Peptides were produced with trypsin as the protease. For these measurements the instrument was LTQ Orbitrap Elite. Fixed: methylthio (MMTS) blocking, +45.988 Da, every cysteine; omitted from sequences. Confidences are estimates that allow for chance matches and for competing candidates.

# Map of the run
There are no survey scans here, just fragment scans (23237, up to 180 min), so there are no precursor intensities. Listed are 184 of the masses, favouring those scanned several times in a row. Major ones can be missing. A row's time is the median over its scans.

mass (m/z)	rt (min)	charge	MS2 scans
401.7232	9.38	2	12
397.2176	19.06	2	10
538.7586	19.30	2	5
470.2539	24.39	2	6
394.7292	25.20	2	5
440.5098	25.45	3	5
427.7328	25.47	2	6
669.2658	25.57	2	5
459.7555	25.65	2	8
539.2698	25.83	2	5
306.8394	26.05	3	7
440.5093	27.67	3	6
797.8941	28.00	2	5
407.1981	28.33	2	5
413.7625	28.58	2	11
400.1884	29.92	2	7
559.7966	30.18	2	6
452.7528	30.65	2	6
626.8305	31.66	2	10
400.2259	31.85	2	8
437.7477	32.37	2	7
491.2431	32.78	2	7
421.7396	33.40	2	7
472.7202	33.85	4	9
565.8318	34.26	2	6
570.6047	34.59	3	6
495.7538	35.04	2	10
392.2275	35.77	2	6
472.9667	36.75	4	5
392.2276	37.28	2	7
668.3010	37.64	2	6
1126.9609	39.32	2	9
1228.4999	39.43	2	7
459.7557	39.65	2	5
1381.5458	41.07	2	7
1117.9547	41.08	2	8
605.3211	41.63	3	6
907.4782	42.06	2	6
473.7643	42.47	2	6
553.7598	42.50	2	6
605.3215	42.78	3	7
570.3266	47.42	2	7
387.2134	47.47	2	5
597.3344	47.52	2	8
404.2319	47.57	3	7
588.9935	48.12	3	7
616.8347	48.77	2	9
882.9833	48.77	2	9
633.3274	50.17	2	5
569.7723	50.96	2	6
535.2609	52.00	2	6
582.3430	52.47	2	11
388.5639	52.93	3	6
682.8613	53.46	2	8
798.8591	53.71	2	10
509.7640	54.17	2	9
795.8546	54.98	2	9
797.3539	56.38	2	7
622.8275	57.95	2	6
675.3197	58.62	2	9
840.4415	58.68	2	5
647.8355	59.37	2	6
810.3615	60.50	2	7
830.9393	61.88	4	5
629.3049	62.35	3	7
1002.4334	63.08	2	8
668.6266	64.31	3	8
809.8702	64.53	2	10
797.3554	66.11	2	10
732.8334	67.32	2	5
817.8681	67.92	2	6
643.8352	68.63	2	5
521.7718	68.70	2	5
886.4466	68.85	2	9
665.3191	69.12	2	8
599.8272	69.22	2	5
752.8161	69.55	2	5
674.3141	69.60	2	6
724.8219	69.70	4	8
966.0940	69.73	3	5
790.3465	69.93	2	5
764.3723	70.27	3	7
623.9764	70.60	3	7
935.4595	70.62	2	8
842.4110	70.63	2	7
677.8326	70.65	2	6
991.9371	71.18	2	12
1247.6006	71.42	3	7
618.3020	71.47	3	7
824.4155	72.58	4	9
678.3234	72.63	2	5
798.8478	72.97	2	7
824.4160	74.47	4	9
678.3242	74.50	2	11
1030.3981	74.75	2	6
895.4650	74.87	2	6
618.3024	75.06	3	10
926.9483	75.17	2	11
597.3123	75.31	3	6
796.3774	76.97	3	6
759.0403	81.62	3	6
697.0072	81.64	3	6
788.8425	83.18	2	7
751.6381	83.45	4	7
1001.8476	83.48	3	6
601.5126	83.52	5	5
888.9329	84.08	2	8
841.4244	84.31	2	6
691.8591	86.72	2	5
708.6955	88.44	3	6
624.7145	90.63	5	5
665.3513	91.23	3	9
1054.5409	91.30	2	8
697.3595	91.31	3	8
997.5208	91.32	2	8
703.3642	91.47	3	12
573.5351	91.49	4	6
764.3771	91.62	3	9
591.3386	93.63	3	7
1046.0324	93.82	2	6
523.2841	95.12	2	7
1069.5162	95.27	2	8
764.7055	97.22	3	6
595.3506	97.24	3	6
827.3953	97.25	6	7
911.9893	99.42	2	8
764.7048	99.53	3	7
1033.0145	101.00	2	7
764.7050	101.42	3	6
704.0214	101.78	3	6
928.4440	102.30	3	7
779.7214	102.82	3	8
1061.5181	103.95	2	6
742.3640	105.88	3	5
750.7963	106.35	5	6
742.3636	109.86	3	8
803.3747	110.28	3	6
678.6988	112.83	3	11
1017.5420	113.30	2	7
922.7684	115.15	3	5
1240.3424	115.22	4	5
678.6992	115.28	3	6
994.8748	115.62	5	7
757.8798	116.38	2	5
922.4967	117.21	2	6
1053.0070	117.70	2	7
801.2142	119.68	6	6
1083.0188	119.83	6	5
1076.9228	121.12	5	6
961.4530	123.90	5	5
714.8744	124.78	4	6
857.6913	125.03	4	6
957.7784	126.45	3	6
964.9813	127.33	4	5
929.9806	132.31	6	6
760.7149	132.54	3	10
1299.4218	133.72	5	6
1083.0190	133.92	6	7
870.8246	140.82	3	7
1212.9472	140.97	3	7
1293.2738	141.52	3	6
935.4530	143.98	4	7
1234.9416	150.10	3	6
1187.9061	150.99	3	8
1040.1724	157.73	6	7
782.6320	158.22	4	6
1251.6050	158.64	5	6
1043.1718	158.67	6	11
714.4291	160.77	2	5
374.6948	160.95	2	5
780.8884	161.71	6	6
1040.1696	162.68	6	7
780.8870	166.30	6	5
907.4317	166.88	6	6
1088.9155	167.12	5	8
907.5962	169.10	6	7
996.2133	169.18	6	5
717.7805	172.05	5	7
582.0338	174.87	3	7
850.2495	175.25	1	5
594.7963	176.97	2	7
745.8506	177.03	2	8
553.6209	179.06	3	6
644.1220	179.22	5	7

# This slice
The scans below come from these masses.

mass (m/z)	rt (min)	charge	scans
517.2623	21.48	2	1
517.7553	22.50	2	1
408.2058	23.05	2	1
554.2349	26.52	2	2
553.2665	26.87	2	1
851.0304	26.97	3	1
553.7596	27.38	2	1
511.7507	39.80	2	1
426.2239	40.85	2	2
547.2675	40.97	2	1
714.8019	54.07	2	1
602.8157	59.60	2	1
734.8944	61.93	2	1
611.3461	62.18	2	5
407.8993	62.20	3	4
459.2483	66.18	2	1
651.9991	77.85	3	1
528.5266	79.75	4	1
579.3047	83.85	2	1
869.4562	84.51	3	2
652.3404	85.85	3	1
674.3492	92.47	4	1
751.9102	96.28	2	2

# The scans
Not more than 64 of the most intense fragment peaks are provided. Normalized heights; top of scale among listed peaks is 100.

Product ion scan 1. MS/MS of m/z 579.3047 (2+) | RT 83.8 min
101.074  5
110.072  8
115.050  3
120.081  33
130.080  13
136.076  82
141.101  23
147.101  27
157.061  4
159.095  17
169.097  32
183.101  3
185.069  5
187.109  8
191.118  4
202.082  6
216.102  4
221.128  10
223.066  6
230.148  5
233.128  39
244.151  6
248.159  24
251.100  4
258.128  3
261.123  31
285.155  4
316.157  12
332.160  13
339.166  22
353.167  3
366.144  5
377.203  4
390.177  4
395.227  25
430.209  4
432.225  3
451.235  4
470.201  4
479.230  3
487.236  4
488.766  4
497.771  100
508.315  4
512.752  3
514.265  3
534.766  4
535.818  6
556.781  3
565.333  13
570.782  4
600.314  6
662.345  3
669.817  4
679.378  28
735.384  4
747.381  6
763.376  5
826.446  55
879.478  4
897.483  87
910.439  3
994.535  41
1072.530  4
Matches: {"YPAFNGIFTK": "99%"}
Peak annotations:
497.771	y9++
897.483	y8
136.076	imm. Y
826.446	y7
994.535	y9
233.128	a2
120.081	imm. F
169.097	internal PA
261.123	b2
679.378	y6
395.227	y3
248.159	y2
141.101	internal PA-CO
565.333	y5
332.160	b3
600.314	internal PAFNGI
763.376	b7
230.148	y2-H2O
488.766	y9-H2O++
879.478	y8-H2O
735.384	a7
390.177	internal AFNG
285.155	internal NGI
430.209	internal PAFN
451.235	a4
508.315	y4
432.225	internal FNGI
910.439	b8
662.345	y6-NH3
479.230	b4

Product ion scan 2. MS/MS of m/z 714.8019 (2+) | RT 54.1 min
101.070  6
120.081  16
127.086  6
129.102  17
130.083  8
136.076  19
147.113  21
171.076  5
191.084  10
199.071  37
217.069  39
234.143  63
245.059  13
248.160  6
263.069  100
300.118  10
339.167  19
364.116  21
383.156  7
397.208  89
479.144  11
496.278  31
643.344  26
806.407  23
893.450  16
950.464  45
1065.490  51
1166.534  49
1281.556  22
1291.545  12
Matches: {"M[Oxidation]DTDGSYFVYSK": "99%"}
Peak annotations:
263.069	b2
397.208	y3
234.143	y2
1065.490	y9
1166.534	y10
950.464	y8
199.071	b2-CH4SO
496.278	y4
643.344	y5
806.407	y6
1281.556	y11
147.113	y1
364.116	b3
136.076	imm. Y
129.102	y1-H2O
893.450	y7
120.081	imm. F
245.059	b2-H2O
479.144	b4
300.118	b3-CH4SO

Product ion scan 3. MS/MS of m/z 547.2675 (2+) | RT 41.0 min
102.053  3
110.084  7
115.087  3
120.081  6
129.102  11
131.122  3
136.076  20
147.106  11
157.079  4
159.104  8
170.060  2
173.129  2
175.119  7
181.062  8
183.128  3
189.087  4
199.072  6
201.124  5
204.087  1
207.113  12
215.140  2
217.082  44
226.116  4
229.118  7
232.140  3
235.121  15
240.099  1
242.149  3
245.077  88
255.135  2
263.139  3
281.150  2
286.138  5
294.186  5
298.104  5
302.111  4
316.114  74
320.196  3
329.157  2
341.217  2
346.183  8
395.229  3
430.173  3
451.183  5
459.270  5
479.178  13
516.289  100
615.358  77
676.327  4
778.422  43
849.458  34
Matches: {"DEAYVGLNGR": "99%"}
Peak annotations:
516.289	y5
245.077	b2
615.358	y6
316.114	b3
217.082	a2
778.422	y7
849.458	y8
136.076	imm. Y
479.178	b4
346.183	y3
175.119	y1
451.183	a4
459.270	y4
298.104	b3-H2O
232.140	y2
263.139	internal YV
329.157	y3-NH3

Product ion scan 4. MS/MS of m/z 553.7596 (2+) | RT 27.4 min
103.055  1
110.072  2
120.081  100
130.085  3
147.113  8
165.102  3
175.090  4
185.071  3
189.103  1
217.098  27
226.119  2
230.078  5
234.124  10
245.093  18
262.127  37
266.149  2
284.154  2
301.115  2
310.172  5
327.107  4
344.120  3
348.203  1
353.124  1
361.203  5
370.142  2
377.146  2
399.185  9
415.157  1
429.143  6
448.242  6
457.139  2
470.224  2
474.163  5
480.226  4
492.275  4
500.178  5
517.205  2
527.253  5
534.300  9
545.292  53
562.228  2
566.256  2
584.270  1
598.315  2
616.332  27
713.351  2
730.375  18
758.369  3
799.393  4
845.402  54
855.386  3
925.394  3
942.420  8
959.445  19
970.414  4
Matches: {"FNN[Deamidated]NAPSVDK": "99%"}
Peak annotations:
120.081	imm. F
845.402	y8
545.292	y5
616.332	y6
959.445	y9
730.375	y7
245.093	b2-NH3
234.124	a2
399.185	internal PSVD
942.420	y9-NH3
147.113	y1
448.242	y4
474.163	b4-NH3
230.078	internal NN[Deamidated]
480.226	y9++
130.085	y1-NH3
344.120	internal NN[Deamidated]N
301.115	internal N[Deamidated]NA
377.146	b3
713.351	y7-NH3
562.228	b5
598.315	y6-H2O
415.157	internal NN[Deamidated]NA

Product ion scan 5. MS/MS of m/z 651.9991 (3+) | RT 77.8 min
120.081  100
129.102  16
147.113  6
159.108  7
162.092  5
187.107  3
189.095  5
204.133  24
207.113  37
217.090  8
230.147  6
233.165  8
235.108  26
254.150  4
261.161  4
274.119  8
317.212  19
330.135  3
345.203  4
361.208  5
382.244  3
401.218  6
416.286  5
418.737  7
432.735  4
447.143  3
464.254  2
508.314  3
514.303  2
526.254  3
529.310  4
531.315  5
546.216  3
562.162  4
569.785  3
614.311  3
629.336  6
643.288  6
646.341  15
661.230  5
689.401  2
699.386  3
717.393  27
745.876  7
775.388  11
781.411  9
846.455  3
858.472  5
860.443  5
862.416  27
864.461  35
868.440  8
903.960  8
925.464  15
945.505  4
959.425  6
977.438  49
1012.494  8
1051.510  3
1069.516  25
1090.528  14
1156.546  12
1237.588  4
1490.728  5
Matches: {"FSTKPGVFLDSEDDVIGK": "99%"}
Peak annotations:
120.081	imm. F
977.438	y9
207.113	a2
864.461	b8
717.393	b7
862.416	y8
235.108	b2
204.133	y2
129.102	y1-H2O
646.341	y6
1090.528	y10
775.388	y7
233.165	internal FL-CO
903.960	y17++
745.876	y14++
959.425	y9-H2O
147.113	y1
401.218	internal PGVF
531.315	y5
416.286	y4
860.443	y16++
1490.728	y14
254.150	internal PGV
432.735	b8++
1237.588	y11
261.161	internal FL
382.244	internal KPGV
846.455	b8-H2O
187.107	y2-NH3
699.386	b7-H2O
514.303	internal PGVFL
689.401	a7
464.254	b4

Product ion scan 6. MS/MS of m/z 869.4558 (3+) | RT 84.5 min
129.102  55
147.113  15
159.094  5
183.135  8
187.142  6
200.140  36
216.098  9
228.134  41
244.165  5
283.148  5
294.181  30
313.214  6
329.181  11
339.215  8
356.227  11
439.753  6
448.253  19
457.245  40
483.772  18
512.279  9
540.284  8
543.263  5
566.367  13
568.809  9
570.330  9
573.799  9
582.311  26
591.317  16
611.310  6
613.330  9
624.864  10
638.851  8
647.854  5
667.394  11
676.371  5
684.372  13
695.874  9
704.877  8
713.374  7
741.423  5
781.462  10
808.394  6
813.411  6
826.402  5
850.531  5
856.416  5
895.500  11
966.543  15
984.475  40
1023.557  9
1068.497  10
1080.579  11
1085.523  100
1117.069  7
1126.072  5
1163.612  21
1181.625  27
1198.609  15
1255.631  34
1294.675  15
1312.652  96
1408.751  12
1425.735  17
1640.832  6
Matches: unknown

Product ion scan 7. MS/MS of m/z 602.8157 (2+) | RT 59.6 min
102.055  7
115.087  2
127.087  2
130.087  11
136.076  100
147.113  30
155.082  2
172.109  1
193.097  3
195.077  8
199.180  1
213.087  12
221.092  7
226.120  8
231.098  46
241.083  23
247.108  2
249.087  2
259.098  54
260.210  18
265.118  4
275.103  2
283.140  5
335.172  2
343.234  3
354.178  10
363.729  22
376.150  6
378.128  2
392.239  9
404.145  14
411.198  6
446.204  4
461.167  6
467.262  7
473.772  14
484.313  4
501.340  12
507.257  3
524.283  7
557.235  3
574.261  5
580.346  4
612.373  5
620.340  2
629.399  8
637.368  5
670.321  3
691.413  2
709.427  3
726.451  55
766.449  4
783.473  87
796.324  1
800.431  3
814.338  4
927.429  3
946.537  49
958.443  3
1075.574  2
Matches: {"EEYGPQQILK": "99%"}
Peak annotations:
136.076	imm. Y
783.473	y7
726.451	y6
946.537	y8
231.098	a2
147.113	y1
241.083	b2-H2O
363.729	y6++
404.145	b3-H2O
473.772	y8++
501.340	y4
130.087	y1-NH3
354.178	internal PQQ
392.239	y7++
226.120	internal PQ
629.399	y5
467.262	internal PQQI
221.092	internal YG
102.055	a1
411.198	internal GPQQ
461.167	b4-H2O
612.373	y5-NH3
283.140	internal GPQ
814.338	b7-H2O
484.313	y4-NH3
766.449	y7-NH3
446.204	internal YGPQ
580.346	internal PQQIL
193.097	internal YG-CO
927.429	b8-H2O
709.427	y6-NH3
155.082	internal GP
127.087	internal GP-CO
1075.574	y9

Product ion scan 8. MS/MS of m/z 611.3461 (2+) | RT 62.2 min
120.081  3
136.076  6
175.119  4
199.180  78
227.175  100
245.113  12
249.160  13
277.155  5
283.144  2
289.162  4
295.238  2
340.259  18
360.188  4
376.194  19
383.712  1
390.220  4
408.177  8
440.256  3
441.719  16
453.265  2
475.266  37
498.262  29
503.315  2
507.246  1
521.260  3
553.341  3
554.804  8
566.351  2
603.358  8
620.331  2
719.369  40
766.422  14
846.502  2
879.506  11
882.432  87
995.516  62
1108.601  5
Matches: {"ILIYNPM[Oxidation]LTK": "35%"}
Peak annotations:
227.175	b2
882.432	y7
199.180	a2
995.516	y8
719.369	y6
498.262	y8++
340.259	b3
441.719	y7++
249.160	internal IY-CO
554.804	y9++
136.076	imm. Y
1108.601	y9
277.155	internal IY
360.188	y6++
503.315	b4

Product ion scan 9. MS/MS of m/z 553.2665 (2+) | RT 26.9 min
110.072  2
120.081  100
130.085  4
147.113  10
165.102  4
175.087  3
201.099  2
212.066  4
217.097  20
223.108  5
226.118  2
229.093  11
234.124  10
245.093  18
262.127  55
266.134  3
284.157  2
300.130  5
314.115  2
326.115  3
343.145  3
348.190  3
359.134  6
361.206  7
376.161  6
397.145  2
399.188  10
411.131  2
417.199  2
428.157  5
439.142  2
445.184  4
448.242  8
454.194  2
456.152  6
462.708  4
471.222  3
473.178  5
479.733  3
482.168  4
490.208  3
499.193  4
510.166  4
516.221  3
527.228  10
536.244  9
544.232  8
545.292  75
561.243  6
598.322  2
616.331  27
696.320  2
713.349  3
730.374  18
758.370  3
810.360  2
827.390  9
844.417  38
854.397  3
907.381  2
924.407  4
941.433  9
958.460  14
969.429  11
Relative to scan 4, this peptide measures about 0.99 Da lighter. Recurring here: that scan's y1, y4, y5, y6 and y7. Moved by the same mass, divided by the ion's charge: scan 4's b3 to 376.161, b5 to 561.243, y8 to 844.417, y9 to 958.460, y9++ to 479.733.
Matches: {"FNNNAPSVDK": "99%"}
Peak annotations:
120.081	imm. F
545.292	y5
844.417	y8
616.331	y6
730.374	y7
245.093	b2-NH3
958.460	y9
229.093	internal NN
234.124	a2
399.188	internal PSVD
147.113	y1
827.390	y8-NH3
941.433	y9-NH3
448.242	y4
361.206	y3
561.243	b5
359.134	b3-NH3
376.161	b3
473.178	b4-NH3
300.130	internal NNA
130.085	y1-NH3
490.208	b4
471.222	y9-NH3++
713.349	y7-NH3
479.733	y9++
201.099	internal NN-CO
598.322	y6-H2O

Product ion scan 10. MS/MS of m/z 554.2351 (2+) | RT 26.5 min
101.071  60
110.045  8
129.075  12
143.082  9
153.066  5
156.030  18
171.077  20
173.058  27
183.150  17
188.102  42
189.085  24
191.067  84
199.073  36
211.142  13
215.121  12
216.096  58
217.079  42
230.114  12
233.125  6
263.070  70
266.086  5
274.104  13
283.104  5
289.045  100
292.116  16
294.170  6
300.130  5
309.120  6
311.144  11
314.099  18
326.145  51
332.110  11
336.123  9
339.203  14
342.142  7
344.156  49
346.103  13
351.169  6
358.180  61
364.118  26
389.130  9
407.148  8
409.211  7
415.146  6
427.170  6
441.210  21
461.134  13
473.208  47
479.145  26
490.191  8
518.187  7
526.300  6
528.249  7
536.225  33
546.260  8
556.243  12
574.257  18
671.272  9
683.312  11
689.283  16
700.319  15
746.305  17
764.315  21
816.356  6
Matches: {"NTQPIM[Oxidation]DTDG": "98%"}
Peak annotations:
191.067	y2
358.180	internal PIM[Oxidation]
101.071	imm. Q
216.096	b2
326.145	b3-H2O
344.156	b3
473.208	internal PIM[Oxidation]D
188.102	a2
199.073	b2-NH3
173.058	y2-H2O
364.118	internal M[Oxidation]DT
479.145	internal M[Oxidation]DTD
764.315	y7
441.210	b4
314.099	internal DTD-H2O
574.257	internal PIM[Oxidation]DT
746.305	y7-H2O
689.283	internal PIM[Oxidation]DTD
292.116	y3
700.319	y7-CH4SO
339.203	internal QPI
274.104	y3-H2O
332.110	internal DTD
683.312	b6-H2O
389.130	y4-H2O
816.356	b7

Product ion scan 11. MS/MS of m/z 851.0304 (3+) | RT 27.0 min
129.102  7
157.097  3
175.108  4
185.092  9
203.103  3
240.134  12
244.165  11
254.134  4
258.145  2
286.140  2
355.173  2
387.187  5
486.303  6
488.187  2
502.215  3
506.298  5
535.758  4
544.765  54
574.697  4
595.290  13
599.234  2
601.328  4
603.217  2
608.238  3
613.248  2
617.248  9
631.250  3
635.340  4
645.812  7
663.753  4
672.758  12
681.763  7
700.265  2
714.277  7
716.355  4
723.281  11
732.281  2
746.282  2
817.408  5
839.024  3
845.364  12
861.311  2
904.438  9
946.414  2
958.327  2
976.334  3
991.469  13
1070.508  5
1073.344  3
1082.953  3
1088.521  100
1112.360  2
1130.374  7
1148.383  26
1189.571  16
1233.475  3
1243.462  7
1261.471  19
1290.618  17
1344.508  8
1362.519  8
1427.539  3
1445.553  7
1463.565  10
Matches: {"EKEDEDDDDGITTPSSTDDNKPK": "99%"}
Peak annotations:
1088.521	y10
544.765	y10++
1148.383	b10
1261.471	b11
1290.618	y12
1189.571	y11
595.290	y11++
991.469	y9
672.758	b12-H2O++
240.134	b2-H2O
845.364	prec-NH3+++
723.281	b13-H2O++
244.165	y2
1463.565	b13
185.092	b3-H2O++
904.438	y8
1344.508	b12-H2O
1362.519	b12
645.812	y12++
129.102	y1-H2O
1445.553	b13-H2O
681.763	b12++
1130.374	b10-H2O
1243.462	b11-H2O
486.303	y4
1070.508	y10-H2O
817.408	y7
387.187	b3
601.328	y5
535.758	y10-H2O++
716.355	y6
574.697	b10++
175.108	internal TT-CO
976.334	b8
203.103	internal TT
631.250	b5
502.215	b4
1233.475	a11
1082.953	y20++
732.281	b13++
258.145	b2
861.311	b7
746.282	b6
958.327	b8-H2O
613.248	b5-H2O
286.140	internal DGI

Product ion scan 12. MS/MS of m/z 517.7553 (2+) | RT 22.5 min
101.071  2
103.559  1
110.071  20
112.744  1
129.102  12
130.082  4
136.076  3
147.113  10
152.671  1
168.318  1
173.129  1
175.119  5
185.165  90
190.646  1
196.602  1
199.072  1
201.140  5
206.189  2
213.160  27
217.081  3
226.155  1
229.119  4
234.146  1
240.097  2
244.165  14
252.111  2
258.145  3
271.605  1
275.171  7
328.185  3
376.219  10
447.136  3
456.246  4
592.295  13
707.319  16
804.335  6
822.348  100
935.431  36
Matches: {"VLDN[Deamidated]SETQK": "99%"}
Peak annotations:
822.348	y7
185.165	a2
935.431	y8
213.160	b2
707.319	y6
592.295	y5
129.102	y1-H2O
147.113	y1
376.219	y3
275.171	y2
804.335	y7-H2O
229.119	internal LD
447.136	internal DN[Deamidated]SE
217.081	internal SE
258.145	y2-NH3
328.185	b3
101.071	imm. Q
199.072	internal SE-H2O

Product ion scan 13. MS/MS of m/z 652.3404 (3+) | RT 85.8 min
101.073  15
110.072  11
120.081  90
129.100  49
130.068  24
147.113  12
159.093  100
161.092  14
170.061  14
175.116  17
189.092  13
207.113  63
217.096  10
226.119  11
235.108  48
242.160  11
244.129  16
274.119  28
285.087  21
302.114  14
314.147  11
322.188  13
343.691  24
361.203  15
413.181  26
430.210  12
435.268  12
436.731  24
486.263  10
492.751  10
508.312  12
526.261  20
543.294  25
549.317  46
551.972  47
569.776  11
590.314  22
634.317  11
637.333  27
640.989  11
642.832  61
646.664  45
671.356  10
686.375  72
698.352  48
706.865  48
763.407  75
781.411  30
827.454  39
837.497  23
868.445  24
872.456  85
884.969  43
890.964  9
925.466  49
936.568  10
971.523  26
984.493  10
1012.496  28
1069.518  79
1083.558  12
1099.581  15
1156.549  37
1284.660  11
Matches: {"WDKLQGQQVWHNIFR": "99%"}
Peak annotations:
159.093	imm. W
120.081	imm. F
872.456	y6
763.407	y12++
686.375	y5
642.832	y10++
706.865	y11++
698.352	y11-NH3++
551.972	y13+++
549.317	y4
646.664	prec-NH3+++
884.969	y14++
827.454	y13++
274.119	a2
413.181	b3-NH3
971.523	y7
543.294	b4
436.731	y6++
343.691	y5++
590.314	y14+++
244.129	internal DK
1099.581	y8
302.114	b2
322.188	y2
435.268	y3
430.210	b3
1083.558	b9
1284.660	y10
110.072	imm. H
634.317	y10-NH3++
314.147	internal QGQ
486.263	y7++
671.356	b5
492.751	b8++
984.493	b8

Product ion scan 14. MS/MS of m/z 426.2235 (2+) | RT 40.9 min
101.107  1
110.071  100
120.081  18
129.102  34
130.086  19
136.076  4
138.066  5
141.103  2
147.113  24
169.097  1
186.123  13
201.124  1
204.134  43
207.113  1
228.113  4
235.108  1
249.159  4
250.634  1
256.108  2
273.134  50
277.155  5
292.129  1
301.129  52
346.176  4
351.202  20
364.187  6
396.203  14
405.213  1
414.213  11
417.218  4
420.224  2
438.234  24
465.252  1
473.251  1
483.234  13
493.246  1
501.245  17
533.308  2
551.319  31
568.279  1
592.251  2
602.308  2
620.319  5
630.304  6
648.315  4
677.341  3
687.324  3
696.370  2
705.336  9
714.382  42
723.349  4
Matches: {"HYLSFGK": "99%"}
Peak annotations:
110.071	imm. H
301.129	b2
273.134	a2
204.134	y2
714.382	y6
129.102	y1-H2O
551.319	y5
438.234	y4
147.113	y1
351.202	y3
130.086	y1-NH3
120.081	imm. F
501.245	b4
396.203	b3-H2O
186.123	y2-H2O
483.234	b4-H2O
414.213	b3
705.336	b6
364.187	internal YLS
630.304	b5-H2O
277.155	internal YL
620.319	a5
346.176	internal YLS-H2O
136.076	imm. Y
648.315	b5
249.159	internal YL-CO
417.218	prec-H2O++
677.341	a6
687.324	b6-H2O
533.308	y5-H2O
696.370	y6-H2O
420.224	y4-H2O
292.129	internal SFG
207.113	internal SF-CO
405.213	internal LSFG
235.108	internal SF
101.107	imm. K
473.251	a4
201.124	internal LS

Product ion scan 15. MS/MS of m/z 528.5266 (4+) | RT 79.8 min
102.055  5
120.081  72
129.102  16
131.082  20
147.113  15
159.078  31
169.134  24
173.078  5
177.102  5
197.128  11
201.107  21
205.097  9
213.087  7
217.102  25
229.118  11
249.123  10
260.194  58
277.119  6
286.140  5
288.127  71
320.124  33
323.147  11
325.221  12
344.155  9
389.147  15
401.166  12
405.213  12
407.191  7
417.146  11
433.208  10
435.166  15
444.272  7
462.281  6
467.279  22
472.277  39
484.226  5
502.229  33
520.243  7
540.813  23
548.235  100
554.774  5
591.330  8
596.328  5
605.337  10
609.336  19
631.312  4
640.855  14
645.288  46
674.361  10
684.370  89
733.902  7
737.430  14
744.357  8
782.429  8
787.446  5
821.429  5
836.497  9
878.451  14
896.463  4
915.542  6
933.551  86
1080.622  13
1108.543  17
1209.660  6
Matches: {"FGDLDPVSAEFPVKHPDLK": "99%"}
Peak annotations:
548.235	b5
684.370	y12++
933.551	y8
120.081	imm. F
260.194	y2
645.288	b6
472.277	y4
320.124	b3
159.078	internal SA
169.134	internal PV-CO
540.813	y9++
467.279	y8++
131.082	internal SA-CO
609.336	y5
129.102	y1-H2O
147.113	y1
640.855	y11++
737.430	y6
1080.622	y9
401.166	internal GDLD
325.221	internal PVK
405.213	a4
197.128	internal PV
229.118	internal DL
605.337	y10++
433.208	b4
249.123	internal EF-CO
674.361	internal PVKHPD
205.097	b2
836.497	y7
591.330	y5-H2O
782.429	y14++
744.357	b7
213.087	internal DP
520.243	a5
733.902	y13++
1209.660	y10
915.542	y8-H2O
462.281	internal PVKH
277.119	internal EF
286.140	internal GDL
596.328	y10-H2O++
177.102	a2
102.055	imm. E
631.312	internal PVSAEF

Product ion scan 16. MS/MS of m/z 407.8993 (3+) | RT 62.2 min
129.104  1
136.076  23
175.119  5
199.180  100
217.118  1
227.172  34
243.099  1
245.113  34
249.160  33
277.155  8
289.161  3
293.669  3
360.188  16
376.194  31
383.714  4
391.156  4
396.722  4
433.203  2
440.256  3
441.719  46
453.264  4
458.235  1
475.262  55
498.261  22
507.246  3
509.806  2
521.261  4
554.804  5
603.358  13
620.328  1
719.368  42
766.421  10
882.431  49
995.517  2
Matches: {"ILIYNPM[Oxidation]LTK": "35%"}
Peak annotations:
199.180	a2
882.431	y7
441.719	y7++
719.368	y6
227.172	b2
249.160	internal IY-CO
136.076	imm. Y
498.261	y8++
360.188	y6++
277.155	internal IY
554.804	y9++
995.517	y8
433.203	y7-NH3++

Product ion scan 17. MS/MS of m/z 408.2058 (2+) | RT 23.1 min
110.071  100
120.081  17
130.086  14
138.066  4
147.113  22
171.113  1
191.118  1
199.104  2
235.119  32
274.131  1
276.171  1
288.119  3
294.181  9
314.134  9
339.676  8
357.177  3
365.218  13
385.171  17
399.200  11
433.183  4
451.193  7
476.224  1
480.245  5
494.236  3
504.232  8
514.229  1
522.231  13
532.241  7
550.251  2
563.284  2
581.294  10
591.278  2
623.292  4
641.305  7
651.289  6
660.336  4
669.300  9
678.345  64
Matches: {"HPTDAFK": "99%"}
Peak annotations:
110.071	imm. H
678.345	y6
235.119	b2
147.113	y1
120.081	imm. F
385.171	internal PTDA
130.086	y1-NH3
522.231	b5
365.218	y3
399.200	prec-H2O++
581.294	y5
314.134	internal PTD
294.181	y2
669.300	b6
339.676	y6++
532.241	internal PTDAF
451.193	b4
641.305	a6
651.289	b6-H2O
480.245	y4
433.183	b4-H2O
660.336	y6-H2O
494.236	a5
288.119	internal TDA
563.284	y5-H2O
276.171	y2-H2O

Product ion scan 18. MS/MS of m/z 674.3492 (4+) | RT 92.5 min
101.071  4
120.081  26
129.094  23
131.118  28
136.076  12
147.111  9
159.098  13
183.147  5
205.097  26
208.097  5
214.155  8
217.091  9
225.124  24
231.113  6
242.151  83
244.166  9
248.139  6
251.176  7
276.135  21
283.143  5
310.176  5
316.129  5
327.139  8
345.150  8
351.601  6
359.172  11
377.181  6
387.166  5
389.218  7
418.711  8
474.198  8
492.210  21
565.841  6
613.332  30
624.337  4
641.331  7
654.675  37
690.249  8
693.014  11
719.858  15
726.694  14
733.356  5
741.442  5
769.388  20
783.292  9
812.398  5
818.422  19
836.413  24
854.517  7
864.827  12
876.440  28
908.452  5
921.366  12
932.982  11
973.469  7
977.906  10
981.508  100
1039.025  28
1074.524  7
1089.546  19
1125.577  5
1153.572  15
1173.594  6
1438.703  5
Matches: {"IQFGATDPIDVVHQVTHPDNTYVK": "90%"}
Peak annotations:
981.508	y17++
242.151	b2
654.675	y17+++
1039.025	y18++
876.440	y15++
205.097	internal FG
120.081	imm. F
225.124	b2-NH3
836.413	y7
276.135	internal QF
769.388	y13++
1089.546	y19++
818.422	y22+++
719.858	y12++
1153.572	y21++
726.694	y19+++
136.076	imm. Y
693.014	y18+++
932.982	y16++
147.111	y1
418.711	y7++
214.155	a2
1074.524	y9
389.218	b3
973.469	y8
248.139	internal QF-CO
377.181	internal FGAT
1173.594	y10
733.356	b7
1438.703	y12
812.398	b8-H2O
101.071	imm. Q
624.337	y5

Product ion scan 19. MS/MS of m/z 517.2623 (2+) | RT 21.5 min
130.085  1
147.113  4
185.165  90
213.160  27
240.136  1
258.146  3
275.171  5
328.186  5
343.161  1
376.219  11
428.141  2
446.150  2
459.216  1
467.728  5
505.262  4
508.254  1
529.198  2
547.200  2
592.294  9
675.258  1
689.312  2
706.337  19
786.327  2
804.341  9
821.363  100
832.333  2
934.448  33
Compared with scan 12, this peptide measures about 0.99 Da lighter. Shared peaks include that scan's b2, b3, y1, y2, y3 and y5. Shifted by that mass: that scan's y6 to 706.337, y7 to 821.363, y8 to 934.448.
Matches: {"VLDNSETQK": "99%"}
Peak annotations:
821.363	y7
185.165	a2
934.448	y8
213.160	b2
706.337	y6
376.219	y3
804.341	y7-NH3
592.294	y5
275.171	y2
328.186	b3
467.728	y8++
505.262	y4
147.113	y1
258.146	y2-NH3
689.312	y6-NH3
446.150	internal DNSE
130.085	y1-NH3
459.216	y8-NH3++
508.254	prec-H2O++
343.161	internal LDN

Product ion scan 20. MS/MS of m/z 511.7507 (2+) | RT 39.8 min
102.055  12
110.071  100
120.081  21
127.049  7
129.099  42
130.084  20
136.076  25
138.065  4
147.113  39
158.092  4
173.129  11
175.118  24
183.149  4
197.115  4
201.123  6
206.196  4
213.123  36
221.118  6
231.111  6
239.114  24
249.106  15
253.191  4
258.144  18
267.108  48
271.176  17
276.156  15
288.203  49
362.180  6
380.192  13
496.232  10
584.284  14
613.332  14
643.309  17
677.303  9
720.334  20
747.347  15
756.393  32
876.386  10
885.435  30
Matches: {"HEIFGYEK": "99%"}
Peak annotations:
110.071	imm. H
267.108	b2
147.113	y1
756.393	y6
885.435	y7
136.076	imm. Y
239.114	a2
120.081	imm. F
130.084	y1-NH3
258.144	y2-H2O
643.309	y5
747.347	b6
276.156	y2
584.284	b5
380.192	b3
102.055	imm. E
876.386	b7
362.180	b3-H2O

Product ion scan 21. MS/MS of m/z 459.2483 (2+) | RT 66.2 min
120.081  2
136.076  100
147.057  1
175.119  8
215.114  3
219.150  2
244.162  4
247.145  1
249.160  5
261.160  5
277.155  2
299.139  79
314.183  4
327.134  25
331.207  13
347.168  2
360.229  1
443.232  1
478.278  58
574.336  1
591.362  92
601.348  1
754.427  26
Matches: {"YYIFVGR": "99%"}
Peak annotations:
136.076	imm. Y
591.362	y5
299.139	a2
478.278	y4
754.427	y6
327.134	b2
331.207	y3
175.119	y1
261.160	internal IF
249.160	internal YI-CO
314.183	y3-NH3
215.114	y2-NH3
277.155	internal YI
219.150	internal FV-CO
120.081	imm. F
574.336	y5-NH3
247.145	internal FV
360.229	internal IFV

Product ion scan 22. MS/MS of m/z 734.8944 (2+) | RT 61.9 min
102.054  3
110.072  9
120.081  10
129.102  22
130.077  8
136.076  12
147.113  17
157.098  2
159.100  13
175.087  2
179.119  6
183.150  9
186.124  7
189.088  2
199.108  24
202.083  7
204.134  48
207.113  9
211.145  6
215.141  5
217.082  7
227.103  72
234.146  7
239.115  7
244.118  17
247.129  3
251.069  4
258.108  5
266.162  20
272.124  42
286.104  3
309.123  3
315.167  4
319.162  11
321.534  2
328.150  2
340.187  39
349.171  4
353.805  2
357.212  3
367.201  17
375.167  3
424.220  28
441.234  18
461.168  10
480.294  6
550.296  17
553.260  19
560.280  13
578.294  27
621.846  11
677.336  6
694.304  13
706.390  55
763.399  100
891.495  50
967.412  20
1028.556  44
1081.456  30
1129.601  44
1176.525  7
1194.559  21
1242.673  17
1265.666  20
Matches: {"PEITHKPIEGYGK": "99%"}
Peak annotations:
763.399	y7
227.103	b2
706.390	b6
891.495	y8
204.134	y2
1028.556	y9
1129.601	y10
340.187	b3
424.220	y4
578.294	b5
199.108	a2
129.102	y1-H2O
266.162	internal HK
1265.666	b11
553.260	y5
441.234	b4
147.113	y1
367.201	y3
550.296	a5
560.280	b5-H2O
136.076	imm. Y
621.846	y11++
110.072	imm. H
183.150	internal PI-CO
186.124	y2-H2O
239.115	internal TH
211.145	internal PI
480.294	internal ITHK
215.141	internal IT
102.054	imm. E

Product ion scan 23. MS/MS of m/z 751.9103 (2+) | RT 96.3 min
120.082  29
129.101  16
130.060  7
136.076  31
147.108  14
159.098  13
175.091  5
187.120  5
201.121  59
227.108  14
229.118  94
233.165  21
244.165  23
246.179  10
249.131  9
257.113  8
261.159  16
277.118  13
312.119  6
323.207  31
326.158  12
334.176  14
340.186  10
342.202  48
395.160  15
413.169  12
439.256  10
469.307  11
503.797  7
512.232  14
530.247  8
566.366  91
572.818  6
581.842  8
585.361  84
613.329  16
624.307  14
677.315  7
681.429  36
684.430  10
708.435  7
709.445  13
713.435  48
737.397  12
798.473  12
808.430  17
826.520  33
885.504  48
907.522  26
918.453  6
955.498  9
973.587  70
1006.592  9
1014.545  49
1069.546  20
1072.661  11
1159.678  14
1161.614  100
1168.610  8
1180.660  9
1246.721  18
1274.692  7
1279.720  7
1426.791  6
Matches: {"DLIFQ[Deamidated]SNVPLEVK": "99%"}
Peak annotations:
1161.614	y10
229.118	b2
585.361	y5
201.121	a2
1014.545	y9
885.504	y8
342.202	b3
120.082	imm. F
129.101	y1-H2O
798.473	y7
684.430	y6
439.256	internal VPLE
340.186	internal PLE
246.179	y2
1274.692	y11
918.453	b8

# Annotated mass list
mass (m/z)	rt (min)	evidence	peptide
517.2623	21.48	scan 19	VLDNSETQK
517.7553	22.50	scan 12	VLDN[Deamidated]SETQK
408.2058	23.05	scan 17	HPTDAFK
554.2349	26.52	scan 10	NTQPIM[Oxidation]DTDG
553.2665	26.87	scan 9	FNNNAPSVDK
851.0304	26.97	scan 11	EKEDEDDDDGITTPSSTDDNKPK
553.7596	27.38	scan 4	FNN[Deamidated]NAPSVDK
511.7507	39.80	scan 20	HEIFGYEK
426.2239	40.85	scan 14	HYLSFGK
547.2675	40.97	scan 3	DEAYVGLNGR
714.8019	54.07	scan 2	M[Oxidation]DTDGSYFVYSK
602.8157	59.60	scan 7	EEYGPQQILK
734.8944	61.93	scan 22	PEITHKPIEGYGK
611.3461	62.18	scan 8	ILIYNPM[Oxidation]LTK (only a guess)
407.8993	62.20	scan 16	ILIYNPM[Oxidation]LTK (only a guess)
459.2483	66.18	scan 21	YYIFVGR
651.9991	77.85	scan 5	FSTKPGVFLDSEDDVIGK
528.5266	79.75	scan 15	FGDLDPVSAEFPVKHPDLK
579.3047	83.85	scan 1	YPAFNGIFTK
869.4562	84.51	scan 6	no label
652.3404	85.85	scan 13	WDKLQGQQVWHNIFR
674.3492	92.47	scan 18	IQFGATDPIDVVHQVTHPDNTYVK
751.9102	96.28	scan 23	DLIFQ[Deamidated]SNVPLEVK